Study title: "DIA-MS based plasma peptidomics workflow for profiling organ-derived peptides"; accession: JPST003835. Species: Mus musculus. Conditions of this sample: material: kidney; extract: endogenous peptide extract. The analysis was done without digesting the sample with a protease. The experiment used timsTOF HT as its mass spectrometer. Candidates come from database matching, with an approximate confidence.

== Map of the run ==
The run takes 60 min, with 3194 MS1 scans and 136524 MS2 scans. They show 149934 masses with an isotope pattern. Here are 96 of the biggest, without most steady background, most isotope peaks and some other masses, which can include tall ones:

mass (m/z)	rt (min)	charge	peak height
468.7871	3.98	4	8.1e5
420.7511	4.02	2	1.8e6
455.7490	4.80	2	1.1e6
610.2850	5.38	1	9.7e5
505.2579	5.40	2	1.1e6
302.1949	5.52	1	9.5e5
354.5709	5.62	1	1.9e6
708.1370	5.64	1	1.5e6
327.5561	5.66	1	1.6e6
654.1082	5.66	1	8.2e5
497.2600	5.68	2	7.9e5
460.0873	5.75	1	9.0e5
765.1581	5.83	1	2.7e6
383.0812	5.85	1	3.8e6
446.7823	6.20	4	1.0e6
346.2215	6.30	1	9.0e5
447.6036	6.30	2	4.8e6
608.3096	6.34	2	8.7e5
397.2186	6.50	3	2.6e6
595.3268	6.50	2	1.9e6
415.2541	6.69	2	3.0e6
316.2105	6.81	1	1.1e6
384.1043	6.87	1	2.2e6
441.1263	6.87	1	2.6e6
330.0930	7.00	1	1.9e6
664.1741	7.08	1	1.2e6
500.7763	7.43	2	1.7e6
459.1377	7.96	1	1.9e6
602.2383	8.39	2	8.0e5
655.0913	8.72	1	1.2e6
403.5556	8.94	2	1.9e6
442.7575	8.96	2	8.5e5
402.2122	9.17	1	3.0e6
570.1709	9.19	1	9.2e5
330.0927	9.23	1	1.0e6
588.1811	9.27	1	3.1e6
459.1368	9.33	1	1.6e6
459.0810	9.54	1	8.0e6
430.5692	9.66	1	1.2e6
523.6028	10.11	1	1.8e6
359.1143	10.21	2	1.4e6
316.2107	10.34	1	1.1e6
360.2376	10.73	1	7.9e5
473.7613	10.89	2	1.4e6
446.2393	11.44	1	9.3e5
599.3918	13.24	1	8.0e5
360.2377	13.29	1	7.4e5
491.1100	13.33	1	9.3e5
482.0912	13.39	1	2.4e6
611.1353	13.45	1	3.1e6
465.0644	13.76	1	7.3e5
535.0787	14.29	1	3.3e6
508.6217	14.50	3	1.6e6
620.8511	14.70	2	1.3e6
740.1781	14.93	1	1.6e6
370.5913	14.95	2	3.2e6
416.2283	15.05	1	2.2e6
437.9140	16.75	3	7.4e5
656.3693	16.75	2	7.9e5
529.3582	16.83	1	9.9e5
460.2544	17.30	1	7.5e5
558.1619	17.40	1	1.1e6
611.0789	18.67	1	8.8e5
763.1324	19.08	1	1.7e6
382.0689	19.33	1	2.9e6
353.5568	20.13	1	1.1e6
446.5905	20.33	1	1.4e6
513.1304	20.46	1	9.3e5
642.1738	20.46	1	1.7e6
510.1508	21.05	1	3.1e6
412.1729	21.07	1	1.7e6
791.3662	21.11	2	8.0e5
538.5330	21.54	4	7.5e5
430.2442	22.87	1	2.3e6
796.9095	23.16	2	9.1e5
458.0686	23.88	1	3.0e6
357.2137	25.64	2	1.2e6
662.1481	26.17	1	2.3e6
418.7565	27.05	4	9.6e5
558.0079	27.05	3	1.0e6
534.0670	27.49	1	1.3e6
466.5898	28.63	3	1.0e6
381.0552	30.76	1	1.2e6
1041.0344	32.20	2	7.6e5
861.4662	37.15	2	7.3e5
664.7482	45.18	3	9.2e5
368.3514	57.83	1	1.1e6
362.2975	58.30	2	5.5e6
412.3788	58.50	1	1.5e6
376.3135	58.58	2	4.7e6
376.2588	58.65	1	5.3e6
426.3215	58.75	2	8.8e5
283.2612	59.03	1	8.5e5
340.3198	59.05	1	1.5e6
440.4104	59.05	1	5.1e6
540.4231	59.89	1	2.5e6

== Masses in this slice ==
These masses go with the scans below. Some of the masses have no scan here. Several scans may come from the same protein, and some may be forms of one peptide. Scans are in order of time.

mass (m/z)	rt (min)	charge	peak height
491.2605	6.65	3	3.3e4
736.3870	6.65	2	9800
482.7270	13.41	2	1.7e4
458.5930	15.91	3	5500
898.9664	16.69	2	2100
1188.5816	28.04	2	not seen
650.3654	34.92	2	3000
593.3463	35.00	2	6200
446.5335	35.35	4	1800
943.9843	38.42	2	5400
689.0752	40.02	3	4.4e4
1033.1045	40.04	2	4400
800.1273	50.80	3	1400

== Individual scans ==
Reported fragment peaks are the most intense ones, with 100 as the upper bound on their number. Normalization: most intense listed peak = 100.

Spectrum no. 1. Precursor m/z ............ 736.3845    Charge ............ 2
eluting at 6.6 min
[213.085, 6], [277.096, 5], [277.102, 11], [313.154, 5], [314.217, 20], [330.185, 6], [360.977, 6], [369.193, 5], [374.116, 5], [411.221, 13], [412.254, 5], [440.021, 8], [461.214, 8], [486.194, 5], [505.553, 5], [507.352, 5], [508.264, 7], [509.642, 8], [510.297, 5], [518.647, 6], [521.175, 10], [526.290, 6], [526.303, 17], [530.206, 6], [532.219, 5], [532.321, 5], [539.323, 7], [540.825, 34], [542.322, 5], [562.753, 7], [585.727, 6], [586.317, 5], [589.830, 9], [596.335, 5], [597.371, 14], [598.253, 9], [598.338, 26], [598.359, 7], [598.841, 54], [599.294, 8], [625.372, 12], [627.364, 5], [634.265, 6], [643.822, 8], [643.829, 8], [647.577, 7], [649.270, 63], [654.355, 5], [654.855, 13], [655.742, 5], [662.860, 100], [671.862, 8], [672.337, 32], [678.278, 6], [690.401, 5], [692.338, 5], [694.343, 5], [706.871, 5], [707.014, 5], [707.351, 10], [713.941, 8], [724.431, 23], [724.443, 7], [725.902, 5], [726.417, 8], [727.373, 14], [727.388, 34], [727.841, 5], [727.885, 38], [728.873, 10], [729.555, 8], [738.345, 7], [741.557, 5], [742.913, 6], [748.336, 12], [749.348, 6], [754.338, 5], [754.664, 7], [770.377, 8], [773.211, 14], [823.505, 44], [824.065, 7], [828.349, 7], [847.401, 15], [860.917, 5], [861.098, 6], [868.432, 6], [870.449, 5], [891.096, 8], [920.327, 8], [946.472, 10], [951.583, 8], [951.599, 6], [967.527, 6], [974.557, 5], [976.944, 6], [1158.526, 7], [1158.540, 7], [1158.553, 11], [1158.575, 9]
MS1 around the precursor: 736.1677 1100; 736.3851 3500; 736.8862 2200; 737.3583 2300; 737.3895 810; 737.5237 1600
Fragment matches:
* 662.860 = b12^2
* 649.270 = y5
* 823.505 = b8
* 727.885 = precursor-NH3^2
* 540.825 = b10^2
* 672.337 = y12^2
* 598.338 = b11^2
* 724.431 = b7
* 314.217 = b3
* 526.303 = b5
* 847.401 = y7
* 727.373 = precursor-H2O^2
* 597.371 = a6
* 411.221 = internal-PDVV
* 625.372 = b6
* 748.336 = y6
* 1158.553 = y10
* 277.102 = y2
* 946.472 = y8
* 521.175 = y4
* 589.830 = b11-NH3^2
* 643.829 = y11^2
* 951.599 = b9
* 213.085 = internal-PD
* 412.254 = b8^2
* 374.116 = y3-H2O
* 532.321 = b10-NH3^2
* 654.355 = b12-NH3^2
Putative peptide: KGKPDVVVKEDEE
P(correct): 0.99

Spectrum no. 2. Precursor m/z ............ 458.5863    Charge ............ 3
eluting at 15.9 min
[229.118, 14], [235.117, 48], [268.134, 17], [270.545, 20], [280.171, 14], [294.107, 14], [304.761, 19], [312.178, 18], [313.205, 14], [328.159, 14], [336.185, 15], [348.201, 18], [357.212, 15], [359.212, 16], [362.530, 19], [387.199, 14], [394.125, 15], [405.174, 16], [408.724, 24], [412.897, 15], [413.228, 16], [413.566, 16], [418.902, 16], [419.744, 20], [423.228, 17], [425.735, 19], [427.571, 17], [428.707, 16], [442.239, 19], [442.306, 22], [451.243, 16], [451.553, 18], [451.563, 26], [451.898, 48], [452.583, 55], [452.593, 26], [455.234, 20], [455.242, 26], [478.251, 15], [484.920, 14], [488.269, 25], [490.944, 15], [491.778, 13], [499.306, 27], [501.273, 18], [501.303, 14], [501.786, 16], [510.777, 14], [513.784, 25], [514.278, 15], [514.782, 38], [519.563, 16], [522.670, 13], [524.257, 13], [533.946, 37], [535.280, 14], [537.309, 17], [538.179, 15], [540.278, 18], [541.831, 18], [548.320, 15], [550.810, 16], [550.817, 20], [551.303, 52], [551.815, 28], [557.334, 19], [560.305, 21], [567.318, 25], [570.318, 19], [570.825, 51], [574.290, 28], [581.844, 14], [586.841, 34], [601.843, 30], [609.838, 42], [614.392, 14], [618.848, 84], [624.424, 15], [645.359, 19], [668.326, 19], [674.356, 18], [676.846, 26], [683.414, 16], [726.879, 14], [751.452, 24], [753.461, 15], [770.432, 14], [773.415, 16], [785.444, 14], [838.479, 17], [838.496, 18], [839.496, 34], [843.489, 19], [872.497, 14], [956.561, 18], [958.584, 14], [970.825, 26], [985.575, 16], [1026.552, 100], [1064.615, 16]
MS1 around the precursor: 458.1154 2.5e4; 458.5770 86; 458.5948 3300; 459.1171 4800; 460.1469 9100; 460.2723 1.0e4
Fragment matches:
* 1026.552 = y10
* 618.848 = y12^2
* 452.583 = precursor-H2O^3
* 551.303 = b11-H2O^2
* 235.117 = b2
* 609.838 = b12^2
* 513.784 = y10^2
* 751.452 = y7
* 560.305 = b11^2
* 419.744 = y8^2
* 570.318 = y11^2
* 348.201 = b3
* 838.496 = y8
* 413.566 = y12^3 13C2
* 413.228 = y12^3 13C
* 412.897 = y12^3
* 510.777 = b10^2
Putative peptide: HPIGMSGARIVVH
P(correct): 0.99

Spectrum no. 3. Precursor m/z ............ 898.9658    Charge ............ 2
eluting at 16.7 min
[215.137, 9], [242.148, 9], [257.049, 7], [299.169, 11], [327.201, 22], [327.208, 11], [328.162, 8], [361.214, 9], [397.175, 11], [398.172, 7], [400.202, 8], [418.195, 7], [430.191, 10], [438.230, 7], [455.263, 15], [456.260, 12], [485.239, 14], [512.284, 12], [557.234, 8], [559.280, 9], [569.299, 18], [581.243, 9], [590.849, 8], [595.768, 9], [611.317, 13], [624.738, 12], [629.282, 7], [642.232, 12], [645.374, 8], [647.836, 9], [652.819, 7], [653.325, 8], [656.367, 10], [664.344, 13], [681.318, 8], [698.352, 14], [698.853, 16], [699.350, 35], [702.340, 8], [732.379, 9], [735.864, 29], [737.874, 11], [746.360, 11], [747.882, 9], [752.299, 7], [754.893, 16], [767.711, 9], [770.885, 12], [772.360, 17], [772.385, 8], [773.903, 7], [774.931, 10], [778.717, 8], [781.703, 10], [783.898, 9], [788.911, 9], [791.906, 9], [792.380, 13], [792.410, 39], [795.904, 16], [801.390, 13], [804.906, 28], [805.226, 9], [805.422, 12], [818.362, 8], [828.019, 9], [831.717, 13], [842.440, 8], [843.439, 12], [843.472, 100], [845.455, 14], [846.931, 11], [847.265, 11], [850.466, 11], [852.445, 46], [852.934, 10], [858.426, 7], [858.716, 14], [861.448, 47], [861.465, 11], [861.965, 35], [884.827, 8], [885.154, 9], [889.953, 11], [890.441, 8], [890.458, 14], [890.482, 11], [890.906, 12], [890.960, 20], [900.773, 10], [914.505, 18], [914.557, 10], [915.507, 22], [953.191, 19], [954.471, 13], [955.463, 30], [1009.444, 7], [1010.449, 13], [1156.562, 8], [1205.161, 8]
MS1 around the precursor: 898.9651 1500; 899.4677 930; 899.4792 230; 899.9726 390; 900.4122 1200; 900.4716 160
Fragment matches:
* 843.472 = y8
* 861.448 = b17^2
* 852.445 = b17-H2O^2
* 792.410 = y16^2
* 735.864 = y15^2
* 804.906 = b16^2
* 327.201 = b3
* 890.960 = precursor-NH3^2 13C
* 914.505 = y9
* 569.299 = b6
* 795.904 = b16-H2O^2
* 455.263 = b4
* 890.458 = precursor-NH3^2
* 698.352 = b7
* 954.471 = b10
* 512.284 = b5
* 889.953 = precursor-H2O^2
* 852.934 = b17-NH3^2
* 361.214 = y4
* 783.898 = y16-NH3^2
* 645.374 = y6
* 681.318 = b7-NH3
* 438.230 = b4-NH3
Putative peptide: NVIQGGEGQAPTRQATLG
P(correct): 0.99

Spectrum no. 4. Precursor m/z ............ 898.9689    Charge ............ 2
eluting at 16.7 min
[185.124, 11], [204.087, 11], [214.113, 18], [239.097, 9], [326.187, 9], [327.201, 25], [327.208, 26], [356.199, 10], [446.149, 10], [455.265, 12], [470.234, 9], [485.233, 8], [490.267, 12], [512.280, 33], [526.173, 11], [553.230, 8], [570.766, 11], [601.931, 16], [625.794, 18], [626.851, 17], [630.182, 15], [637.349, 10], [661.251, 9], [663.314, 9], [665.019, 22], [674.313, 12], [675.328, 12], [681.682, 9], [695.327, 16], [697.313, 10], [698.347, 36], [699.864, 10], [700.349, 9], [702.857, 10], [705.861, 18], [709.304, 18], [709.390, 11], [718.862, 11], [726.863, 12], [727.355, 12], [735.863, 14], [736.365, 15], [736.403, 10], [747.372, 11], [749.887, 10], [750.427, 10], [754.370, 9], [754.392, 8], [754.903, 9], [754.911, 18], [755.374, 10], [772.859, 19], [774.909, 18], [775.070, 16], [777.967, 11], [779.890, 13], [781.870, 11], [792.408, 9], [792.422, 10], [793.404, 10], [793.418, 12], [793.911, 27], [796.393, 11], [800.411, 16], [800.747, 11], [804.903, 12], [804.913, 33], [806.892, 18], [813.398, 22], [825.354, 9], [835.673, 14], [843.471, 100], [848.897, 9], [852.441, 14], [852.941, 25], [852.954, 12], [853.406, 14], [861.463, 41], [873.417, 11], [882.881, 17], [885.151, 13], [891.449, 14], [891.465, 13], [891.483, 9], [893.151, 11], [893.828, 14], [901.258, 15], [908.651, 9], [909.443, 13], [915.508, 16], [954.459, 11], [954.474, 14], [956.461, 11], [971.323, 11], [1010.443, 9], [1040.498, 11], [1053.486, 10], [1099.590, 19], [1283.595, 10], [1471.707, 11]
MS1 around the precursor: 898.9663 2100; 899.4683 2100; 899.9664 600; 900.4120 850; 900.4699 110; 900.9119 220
Same precursor as scan 3 and at about the same time. The peaks in common include scan 3's b5, b7, b10, b16^2, b17^2, y8, y15^2 and y16^2.
Fragment matches:
* 843.471 = y8
* 861.463 = b17^2
* 698.347 = b7
* 804.913 = b16^2
* 512.280 = b5
* 327.201 = b3
* 852.941 = b17-NH3^2
* 1099.590 = y11
* 736.365 = y15^2 13C
* 735.863 = y15^2
* 852.441 = b17-H2O^2
* 455.265 = b4
* 727.355 = y15-NH3^2
* 726.863 = y15-H2O^2
* 954.459 = b10
* 718.862 = b14^2
* 796.393 = b16-NH3^2
* 755.374 = b8
* 663.314 = y14-NH3^2
* 792.408 = y16^2
* 754.392 = b15^2
Putative peptide: NVIQGGEGQAPTRQATLG
P(correct): 0.99

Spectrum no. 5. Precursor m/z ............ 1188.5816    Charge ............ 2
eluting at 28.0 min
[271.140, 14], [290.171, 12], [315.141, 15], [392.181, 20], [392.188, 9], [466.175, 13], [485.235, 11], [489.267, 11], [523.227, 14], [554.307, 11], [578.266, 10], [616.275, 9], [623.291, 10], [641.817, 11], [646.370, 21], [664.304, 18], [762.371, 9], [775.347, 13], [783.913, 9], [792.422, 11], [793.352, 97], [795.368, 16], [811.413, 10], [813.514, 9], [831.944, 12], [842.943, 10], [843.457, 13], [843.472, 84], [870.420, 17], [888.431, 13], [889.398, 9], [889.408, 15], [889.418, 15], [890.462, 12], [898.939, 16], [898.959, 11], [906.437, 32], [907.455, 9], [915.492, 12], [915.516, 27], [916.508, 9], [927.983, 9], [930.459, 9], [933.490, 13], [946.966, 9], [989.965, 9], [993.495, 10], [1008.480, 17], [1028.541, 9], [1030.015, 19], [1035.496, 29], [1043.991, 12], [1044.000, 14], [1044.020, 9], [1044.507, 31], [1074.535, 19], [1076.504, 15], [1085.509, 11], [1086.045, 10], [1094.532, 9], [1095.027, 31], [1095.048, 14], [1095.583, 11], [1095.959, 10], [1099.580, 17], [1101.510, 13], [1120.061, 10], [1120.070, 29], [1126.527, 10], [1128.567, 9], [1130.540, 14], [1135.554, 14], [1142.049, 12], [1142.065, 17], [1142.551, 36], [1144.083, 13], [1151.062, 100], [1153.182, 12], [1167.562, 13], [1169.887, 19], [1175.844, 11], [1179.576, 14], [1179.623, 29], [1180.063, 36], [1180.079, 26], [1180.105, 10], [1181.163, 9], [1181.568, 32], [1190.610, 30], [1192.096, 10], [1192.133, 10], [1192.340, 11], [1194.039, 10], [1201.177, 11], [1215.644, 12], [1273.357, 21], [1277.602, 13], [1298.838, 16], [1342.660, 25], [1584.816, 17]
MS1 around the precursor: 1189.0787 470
Relative to scan 4, the neutral mass is about 579.23 Da heavier. Shared peaks include scan 4's y8, y11 and y16^2. Shifted by that mass, divided by the ion's charge: that scan's b3 to 906.437 (b8 here), b14^2 to 1008.480 (b19^2 here), b15^2 to 1044.000 (b20^2 here), b16^2 to 1094.532 (b21^2 here), b17^2 to 1151.062 (b22^2 here).
Fragment matches:
* 1151.062 = b22^2
* 793.352 = b7
* 843.472 = y8
* 1142.551 = b22-NH3^2
* 906.437 = b8
* 1044.507 = b20^2 13C
* 1035.496 = b20-NH3^2
* 1180.079 = precursor-NH3^2
* 1342.660 = y14
* 392.181 = b3
* 1074.535 = y21^2
* 1008.480 = b19^2
* 1142.065 = b22-H2O^2
* 1099.580 = y11
* 889.408 = b8-NH3
* 523.227 = b4
* 1044.000 = b20^2
* 271.140 = internal-GNV
* 1179.576 = precursor-H2O^2
* 1130.540 = b11-H2O
* 466.175 = internal-YMGN
* 775.347 = b7-H2O
* 888.431 = b8-H2O
* 1277.602 = b12
* 890.462 = y18-NH3^2
* 290.171 = y3
* 554.307 = internal-PTRQA
* 489.267 = y5
* 792.422 = y16^2
* 898.959 = y18^2
* 1085.509 = b21-H2O^2
* 1094.532 = b21^2
Putative peptide: EVYMGNVIQGGEGQAPTRQATLG
P(correct): 0.99

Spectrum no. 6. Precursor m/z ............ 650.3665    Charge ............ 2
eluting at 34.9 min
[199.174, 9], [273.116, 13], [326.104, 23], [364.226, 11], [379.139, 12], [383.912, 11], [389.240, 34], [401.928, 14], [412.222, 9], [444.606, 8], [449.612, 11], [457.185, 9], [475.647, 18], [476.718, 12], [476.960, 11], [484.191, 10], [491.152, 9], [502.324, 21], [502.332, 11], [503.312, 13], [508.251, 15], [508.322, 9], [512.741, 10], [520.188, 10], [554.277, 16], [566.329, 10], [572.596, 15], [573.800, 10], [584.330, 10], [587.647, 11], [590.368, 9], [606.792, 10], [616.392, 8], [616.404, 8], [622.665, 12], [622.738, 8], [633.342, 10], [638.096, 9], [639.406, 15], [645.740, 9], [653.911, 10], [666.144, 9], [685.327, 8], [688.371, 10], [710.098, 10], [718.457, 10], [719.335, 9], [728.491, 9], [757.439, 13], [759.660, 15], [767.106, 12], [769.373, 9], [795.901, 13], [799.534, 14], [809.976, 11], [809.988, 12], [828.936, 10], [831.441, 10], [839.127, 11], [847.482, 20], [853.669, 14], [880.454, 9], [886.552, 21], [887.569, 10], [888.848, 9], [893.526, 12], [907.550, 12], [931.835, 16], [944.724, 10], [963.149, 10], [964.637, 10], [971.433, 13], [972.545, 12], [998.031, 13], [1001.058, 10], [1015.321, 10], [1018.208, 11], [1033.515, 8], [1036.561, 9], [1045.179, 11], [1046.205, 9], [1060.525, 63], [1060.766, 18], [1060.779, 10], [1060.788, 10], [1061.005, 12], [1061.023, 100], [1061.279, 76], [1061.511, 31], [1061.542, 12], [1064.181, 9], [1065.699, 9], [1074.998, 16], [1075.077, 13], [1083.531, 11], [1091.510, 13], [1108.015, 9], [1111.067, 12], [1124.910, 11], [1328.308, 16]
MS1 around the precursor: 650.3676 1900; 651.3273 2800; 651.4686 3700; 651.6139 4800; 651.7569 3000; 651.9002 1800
Fragment matches:
* 389.240 = y3
* 502.324 = y4
* 799.534 = y7
* 728.491 = y6
* 685.327 = b9
Putative peptide: NGGGGASALLIEKL
P(correct): 0.90

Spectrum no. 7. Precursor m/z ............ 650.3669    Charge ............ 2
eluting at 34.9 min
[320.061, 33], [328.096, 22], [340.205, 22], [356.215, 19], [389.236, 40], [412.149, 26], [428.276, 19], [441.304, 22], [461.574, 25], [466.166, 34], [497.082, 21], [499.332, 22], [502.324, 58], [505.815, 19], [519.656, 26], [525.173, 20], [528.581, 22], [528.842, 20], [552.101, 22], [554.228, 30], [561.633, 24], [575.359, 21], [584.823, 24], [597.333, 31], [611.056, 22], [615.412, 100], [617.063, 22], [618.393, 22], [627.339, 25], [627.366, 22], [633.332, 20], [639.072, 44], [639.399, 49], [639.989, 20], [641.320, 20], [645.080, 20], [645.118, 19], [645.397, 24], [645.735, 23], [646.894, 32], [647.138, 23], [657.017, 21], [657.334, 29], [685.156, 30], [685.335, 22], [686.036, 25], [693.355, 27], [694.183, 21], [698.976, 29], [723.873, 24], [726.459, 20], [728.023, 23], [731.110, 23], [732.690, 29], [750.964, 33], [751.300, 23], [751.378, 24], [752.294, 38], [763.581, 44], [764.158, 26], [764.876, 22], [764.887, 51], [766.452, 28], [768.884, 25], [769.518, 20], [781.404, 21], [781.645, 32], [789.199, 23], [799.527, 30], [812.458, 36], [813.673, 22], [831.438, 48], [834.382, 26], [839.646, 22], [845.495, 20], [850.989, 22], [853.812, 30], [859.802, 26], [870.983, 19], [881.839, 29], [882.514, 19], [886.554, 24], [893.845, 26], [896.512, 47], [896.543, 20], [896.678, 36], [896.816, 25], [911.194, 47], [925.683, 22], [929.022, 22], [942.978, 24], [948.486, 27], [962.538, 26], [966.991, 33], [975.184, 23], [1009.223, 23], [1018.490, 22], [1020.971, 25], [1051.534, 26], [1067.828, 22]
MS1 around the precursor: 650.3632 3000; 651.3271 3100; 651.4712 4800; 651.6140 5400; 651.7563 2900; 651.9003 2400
Same precursor as scan 6 and at about the same time. Recurring here: scan 6's b9, y3, y4 and y7.
Fragment matches:
* 615.412 = y5
* 502.324 = y4
* 389.236 = y3
* 799.527 = y7
* 554.228 = b8-H2O
* 657.334 = a9
* 886.554 = y8
* 584.823 = b13^2
* 685.335 = b9
Putative peptide: NGGGGASALLIEKL
P(correct): 0.90

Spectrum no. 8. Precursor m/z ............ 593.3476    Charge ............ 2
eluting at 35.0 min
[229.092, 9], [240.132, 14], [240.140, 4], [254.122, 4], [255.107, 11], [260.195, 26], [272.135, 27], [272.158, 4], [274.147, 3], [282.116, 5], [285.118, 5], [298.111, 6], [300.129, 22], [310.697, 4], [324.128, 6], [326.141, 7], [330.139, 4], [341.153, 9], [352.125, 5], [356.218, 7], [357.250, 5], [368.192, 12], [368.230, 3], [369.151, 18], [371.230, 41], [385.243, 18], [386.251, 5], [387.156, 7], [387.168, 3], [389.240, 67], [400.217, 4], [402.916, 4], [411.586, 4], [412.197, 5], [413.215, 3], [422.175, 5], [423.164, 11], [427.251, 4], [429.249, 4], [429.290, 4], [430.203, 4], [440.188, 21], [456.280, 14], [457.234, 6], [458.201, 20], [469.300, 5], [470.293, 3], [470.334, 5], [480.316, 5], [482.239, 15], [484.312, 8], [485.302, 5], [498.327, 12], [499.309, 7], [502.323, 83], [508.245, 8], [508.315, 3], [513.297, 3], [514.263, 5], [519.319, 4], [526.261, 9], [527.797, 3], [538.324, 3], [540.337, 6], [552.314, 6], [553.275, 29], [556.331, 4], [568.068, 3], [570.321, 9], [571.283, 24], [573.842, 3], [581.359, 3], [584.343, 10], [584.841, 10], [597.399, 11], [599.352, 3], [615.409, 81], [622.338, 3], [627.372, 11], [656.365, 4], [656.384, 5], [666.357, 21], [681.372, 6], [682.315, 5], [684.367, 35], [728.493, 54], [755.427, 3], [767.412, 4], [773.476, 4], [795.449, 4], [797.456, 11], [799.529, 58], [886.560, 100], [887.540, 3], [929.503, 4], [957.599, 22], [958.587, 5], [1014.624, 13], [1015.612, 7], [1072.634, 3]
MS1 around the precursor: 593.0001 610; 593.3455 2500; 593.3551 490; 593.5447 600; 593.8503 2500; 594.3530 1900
Compared with scan 6, the neutral mass is about 114.04 Da lighter. Shared peaks include that scan's y3, y4, y6 and y7. Shifted by that mass: that scan's b9 to 571.283 (b8 here).
Fragment matches:
* 886.560 = y8
* 502.323 = y4
* 615.409 = y5
* 389.240 = y3
* 799.529 = y7
* 728.493 = y6
* 371.230 = y3-H2O
* 684.367 = b9
* 553.275 = b8-H2O
* 272.135 = a5
* 260.195 = y2
* 571.283 = b8
* 300.129 = b5
* 957.599 = y9
* 440.188 = b7-H2O
* 666.357 = b9-H2O
* 458.201 = b7
* 369.151 = b6-H2O
* 385.243 = internal-SALL
* 1014.624 = y10
* 597.399 = y5-H2O
* 797.456 = b10
* 584.841 = precursor-H2O^2 13C
* 584.343 = precursor-H2O^2
* 229.092 = b4
* 484.312 = y4-H2O
* 356.218 = internal-LIE
* 282.116 = b5-H2O
* 469.300 = internal-LLIE
* 485.302 = y4-NH3
* 272.158 = internal-SAL
* 430.203 = a7
* 470.293 = y9-H2O^2
* 527.797 = b12^2
Putative peptide: GGGGASALLIEKL
P(correct): 0.99

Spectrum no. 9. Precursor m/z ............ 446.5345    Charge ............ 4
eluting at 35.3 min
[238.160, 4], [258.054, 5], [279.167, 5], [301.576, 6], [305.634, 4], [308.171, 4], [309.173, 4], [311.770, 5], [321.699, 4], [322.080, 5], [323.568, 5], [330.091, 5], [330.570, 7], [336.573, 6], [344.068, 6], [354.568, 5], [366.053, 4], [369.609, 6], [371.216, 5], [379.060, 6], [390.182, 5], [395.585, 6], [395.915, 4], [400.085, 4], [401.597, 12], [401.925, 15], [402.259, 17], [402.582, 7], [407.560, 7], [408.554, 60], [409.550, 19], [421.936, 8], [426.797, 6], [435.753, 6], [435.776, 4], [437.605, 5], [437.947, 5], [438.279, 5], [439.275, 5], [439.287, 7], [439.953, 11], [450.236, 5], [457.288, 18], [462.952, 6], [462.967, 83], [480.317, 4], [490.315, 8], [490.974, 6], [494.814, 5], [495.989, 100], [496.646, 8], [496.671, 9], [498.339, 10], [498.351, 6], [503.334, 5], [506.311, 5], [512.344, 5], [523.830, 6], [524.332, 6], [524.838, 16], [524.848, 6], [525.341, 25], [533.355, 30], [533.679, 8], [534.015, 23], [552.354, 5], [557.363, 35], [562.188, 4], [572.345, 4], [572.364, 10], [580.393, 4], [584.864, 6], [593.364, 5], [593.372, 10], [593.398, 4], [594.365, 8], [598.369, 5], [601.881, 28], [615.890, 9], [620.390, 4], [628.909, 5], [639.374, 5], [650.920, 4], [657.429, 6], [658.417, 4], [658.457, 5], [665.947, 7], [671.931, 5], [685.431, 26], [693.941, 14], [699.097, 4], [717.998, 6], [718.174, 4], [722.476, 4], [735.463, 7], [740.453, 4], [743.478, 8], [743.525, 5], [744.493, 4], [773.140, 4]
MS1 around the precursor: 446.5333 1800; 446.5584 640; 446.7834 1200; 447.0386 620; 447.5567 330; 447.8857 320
Fragment matches:
* 495.989 = y13^3
* 462.967 = y12^3
* 557.363 = y15^3
* 533.355 = y9^2
* 601.881 = y10^2
* 685.431 = y12-NH3^2
* 524.838 = y9-NH3^2
* 693.941 = y12^2
* 401.597 = y10^3
* 498.339 = y4
* 593.372 = y10-NH3^2
* 743.478 = y13^2
* 533.679 = y14^3
* 439.287 = y11^3
* 658.417 = y11^2
* 308.171 = internal-LHG
Putative peptide: [Acetyl]-AALVALHGVVRRPLLR
P(correct): 0.99

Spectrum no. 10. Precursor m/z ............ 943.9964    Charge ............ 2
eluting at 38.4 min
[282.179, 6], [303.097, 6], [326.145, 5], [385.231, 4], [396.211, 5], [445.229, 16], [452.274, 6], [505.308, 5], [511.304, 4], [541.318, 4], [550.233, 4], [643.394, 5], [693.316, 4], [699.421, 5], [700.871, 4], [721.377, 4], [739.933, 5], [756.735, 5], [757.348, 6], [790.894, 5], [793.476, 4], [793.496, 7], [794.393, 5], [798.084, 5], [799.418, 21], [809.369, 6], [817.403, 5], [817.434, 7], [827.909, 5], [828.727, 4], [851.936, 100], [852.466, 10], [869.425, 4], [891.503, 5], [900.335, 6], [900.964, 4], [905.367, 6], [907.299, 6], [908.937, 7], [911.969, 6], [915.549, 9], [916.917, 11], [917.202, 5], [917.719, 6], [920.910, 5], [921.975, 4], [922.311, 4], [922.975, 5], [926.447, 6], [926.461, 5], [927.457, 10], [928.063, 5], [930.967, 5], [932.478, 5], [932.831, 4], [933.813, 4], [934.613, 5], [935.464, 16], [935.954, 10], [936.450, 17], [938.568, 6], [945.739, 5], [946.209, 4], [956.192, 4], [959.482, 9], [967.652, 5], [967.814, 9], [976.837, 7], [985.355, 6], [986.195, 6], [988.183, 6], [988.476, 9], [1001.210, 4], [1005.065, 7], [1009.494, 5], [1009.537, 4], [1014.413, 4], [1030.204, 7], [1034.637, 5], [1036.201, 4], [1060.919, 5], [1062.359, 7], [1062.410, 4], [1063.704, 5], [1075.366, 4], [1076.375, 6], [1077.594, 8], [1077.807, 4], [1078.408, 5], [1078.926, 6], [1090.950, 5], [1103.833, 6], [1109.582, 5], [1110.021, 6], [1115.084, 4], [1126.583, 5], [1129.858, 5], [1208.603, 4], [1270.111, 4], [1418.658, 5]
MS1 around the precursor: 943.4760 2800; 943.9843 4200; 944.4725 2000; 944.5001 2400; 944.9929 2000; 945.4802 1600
Fragment matches:
* 851.936 = y15^2
* 445.229 = y4
* 282.179 = b3
* 794.393 = y14-H2O^2
* 1109.582 = y9
* 721.377 = y6
Putative peptide: ALPPDGNLYPKLYPELS
P(correct): 0.90

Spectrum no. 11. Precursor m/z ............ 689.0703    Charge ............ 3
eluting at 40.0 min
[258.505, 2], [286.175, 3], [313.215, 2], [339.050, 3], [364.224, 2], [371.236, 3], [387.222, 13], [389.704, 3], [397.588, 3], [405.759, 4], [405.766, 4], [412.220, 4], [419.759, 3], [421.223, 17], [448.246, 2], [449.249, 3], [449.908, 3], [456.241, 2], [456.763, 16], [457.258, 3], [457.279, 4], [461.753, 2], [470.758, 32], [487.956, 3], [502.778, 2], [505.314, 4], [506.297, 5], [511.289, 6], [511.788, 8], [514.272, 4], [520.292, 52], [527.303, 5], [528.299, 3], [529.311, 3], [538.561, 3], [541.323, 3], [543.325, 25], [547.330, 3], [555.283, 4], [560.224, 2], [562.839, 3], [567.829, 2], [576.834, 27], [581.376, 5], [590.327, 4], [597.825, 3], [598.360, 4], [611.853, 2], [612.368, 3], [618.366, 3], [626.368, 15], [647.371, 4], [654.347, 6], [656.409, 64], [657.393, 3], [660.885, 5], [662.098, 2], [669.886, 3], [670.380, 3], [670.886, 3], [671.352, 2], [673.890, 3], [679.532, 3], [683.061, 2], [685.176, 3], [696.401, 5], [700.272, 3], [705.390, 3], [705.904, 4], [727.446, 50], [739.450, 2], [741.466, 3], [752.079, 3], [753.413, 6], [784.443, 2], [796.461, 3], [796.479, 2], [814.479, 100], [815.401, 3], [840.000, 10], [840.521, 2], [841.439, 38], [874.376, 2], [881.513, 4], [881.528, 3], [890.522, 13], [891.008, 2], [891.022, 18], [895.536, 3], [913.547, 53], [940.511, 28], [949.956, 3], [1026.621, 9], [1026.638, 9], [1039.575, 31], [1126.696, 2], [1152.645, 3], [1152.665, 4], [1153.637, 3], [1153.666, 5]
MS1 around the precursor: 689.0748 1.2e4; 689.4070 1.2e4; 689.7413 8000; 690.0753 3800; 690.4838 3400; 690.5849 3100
Fragment matches:
* 814.479 = y8
* 656.409 = y6
* 913.547 = y9
* 520.292 = b10^2
* 727.446 = y7
* 841.439 = b8
* 470.758 = b9^2
* 1039.575 = b10
* 940.511 = b9
* 576.834 = b11^2
* 543.325 = y5
* 891.022 = b17^2 13C
* 421.223 = b8^2
* 626.368 = b12^2
* 890.522 = b17^2
* 387.222 = y4
* 840.000 = b16^2
* 1026.638 = y10
* 654.347 = internal-PTLNEV
* 511.289 = b10-H2O^2
* 1153.666 = b11 13C
* 696.401 = b14-H2O^2
* 660.885 = b13-H2O^2
* 1152.665 = b11
* 505.314 = y10-NH3^2
* 598.360 = b6
* 412.220 = b8-H2O^2
* 457.279 = y9^2
* 881.513 = b17-H2O^2
* 286.175 = y3
* 895.536 = y9-H2O
* 796.461 = y8-H2O
* 669.886 = b13^2
* 567.829 = b11-H2O^2
* 364.224 = y7^2
* 461.753 = b9-H2O^2
* 683.061 = precursor-H2O^3
Putative peptide: ASKPTLNEVVIVSAIRTPIG
P(correct): 0.99

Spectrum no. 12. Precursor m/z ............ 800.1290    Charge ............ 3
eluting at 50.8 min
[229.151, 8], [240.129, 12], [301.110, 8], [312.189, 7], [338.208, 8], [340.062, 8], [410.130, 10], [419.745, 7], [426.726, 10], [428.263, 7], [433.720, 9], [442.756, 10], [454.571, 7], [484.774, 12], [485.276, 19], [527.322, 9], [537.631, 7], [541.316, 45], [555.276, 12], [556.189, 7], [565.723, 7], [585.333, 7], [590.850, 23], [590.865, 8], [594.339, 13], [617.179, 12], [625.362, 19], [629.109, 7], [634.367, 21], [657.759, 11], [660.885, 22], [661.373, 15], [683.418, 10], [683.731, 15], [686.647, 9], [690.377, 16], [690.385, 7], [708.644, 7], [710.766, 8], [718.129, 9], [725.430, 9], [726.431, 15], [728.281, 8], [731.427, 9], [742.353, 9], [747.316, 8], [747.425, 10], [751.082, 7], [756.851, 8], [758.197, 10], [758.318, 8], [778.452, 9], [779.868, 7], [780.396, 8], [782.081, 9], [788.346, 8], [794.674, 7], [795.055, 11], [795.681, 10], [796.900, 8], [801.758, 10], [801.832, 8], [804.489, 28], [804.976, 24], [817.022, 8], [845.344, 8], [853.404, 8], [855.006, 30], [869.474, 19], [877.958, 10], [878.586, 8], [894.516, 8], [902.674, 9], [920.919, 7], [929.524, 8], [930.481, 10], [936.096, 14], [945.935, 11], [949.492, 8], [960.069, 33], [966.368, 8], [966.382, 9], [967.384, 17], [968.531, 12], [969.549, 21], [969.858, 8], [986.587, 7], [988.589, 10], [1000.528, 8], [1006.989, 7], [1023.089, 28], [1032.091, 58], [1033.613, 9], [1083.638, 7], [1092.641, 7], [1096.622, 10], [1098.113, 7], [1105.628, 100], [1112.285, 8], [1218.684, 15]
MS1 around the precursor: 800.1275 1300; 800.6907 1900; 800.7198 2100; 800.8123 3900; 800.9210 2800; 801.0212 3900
Fragment matches:
* 1105.628 = b21^2
* 1032.091 = b20^2
* 541.316 = b10^2
* 960.069 = b18^2
* 855.006 = b16^2
* 1023.089 = b20-H2O^2
* 804.489 = b15^2
* 590.850 = b11^2
* 660.885 = b13-H2O^2
* 634.367 = b12^2
* 625.362 = b12-H2O^2
* 869.474 = b8
* 661.373 = b13-NH3^2
* 726.431 = b14^2
* 1218.684 = y12
* 968.531 = b9
* 484.774 = b9^2
* 555.276 = internal-PTLNE
* 988.589 = b19^2
* 426.726 = b8-NH3^2
* 1096.622 = b21-H2O^2
* 527.322 = b5
* 894.516 = b17-H2O^2
* 929.524 = y9-H2O
* 428.263 = internal-SAIR
* 690.385 = y7
* 312.189 = internal-PTL
Putative peptide: SKPTLNEVVIVSAIRTPIGSFLG
P(correct): 0.99

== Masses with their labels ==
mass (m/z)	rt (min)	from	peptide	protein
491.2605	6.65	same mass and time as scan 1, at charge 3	KGKPDVVVKEDEE	Acat1
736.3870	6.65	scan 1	KGKPDVVVKEDEE	Acat1
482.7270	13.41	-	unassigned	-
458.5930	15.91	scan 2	HPIGMSGARIVVH	Acat1
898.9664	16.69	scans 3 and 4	NVIQGGEGQAPTRQATLG	Acat1
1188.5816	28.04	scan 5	EVYMGNVIQGGEGQAPTRQATLG	Acat1
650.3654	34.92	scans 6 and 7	NGGGGASALLIEKL	Acat1
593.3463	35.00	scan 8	GGGGASALLIEKL	Acat1
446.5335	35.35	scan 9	[Acetyl]-AALVALHGVVRRPLLR	Acat1
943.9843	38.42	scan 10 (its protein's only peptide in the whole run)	ALPPDGNLYPKLYPELS	Sdcbp (rests on one peptide)
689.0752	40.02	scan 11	ASKPTLNEVVIVSAIRTPIG	Acat1
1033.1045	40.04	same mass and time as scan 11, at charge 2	ASKPTLNEVVIVSAIRTPIG	Acat1
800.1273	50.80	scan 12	SKPTLNEVVIVSAIRTPIGSFLG	Acat1

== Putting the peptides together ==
- Scans 1, 2, 3, 4, 5, 6, 7, 8, 9, 11 and 12: 9 peptides of Acetyl-CoA acetyltransferase, mitochondrial (Acat1, Q8QZT1). These scans cover residues 2-17, 31-54, 85-107, 240-252, 382-394 and 411-424 of its 424 residues.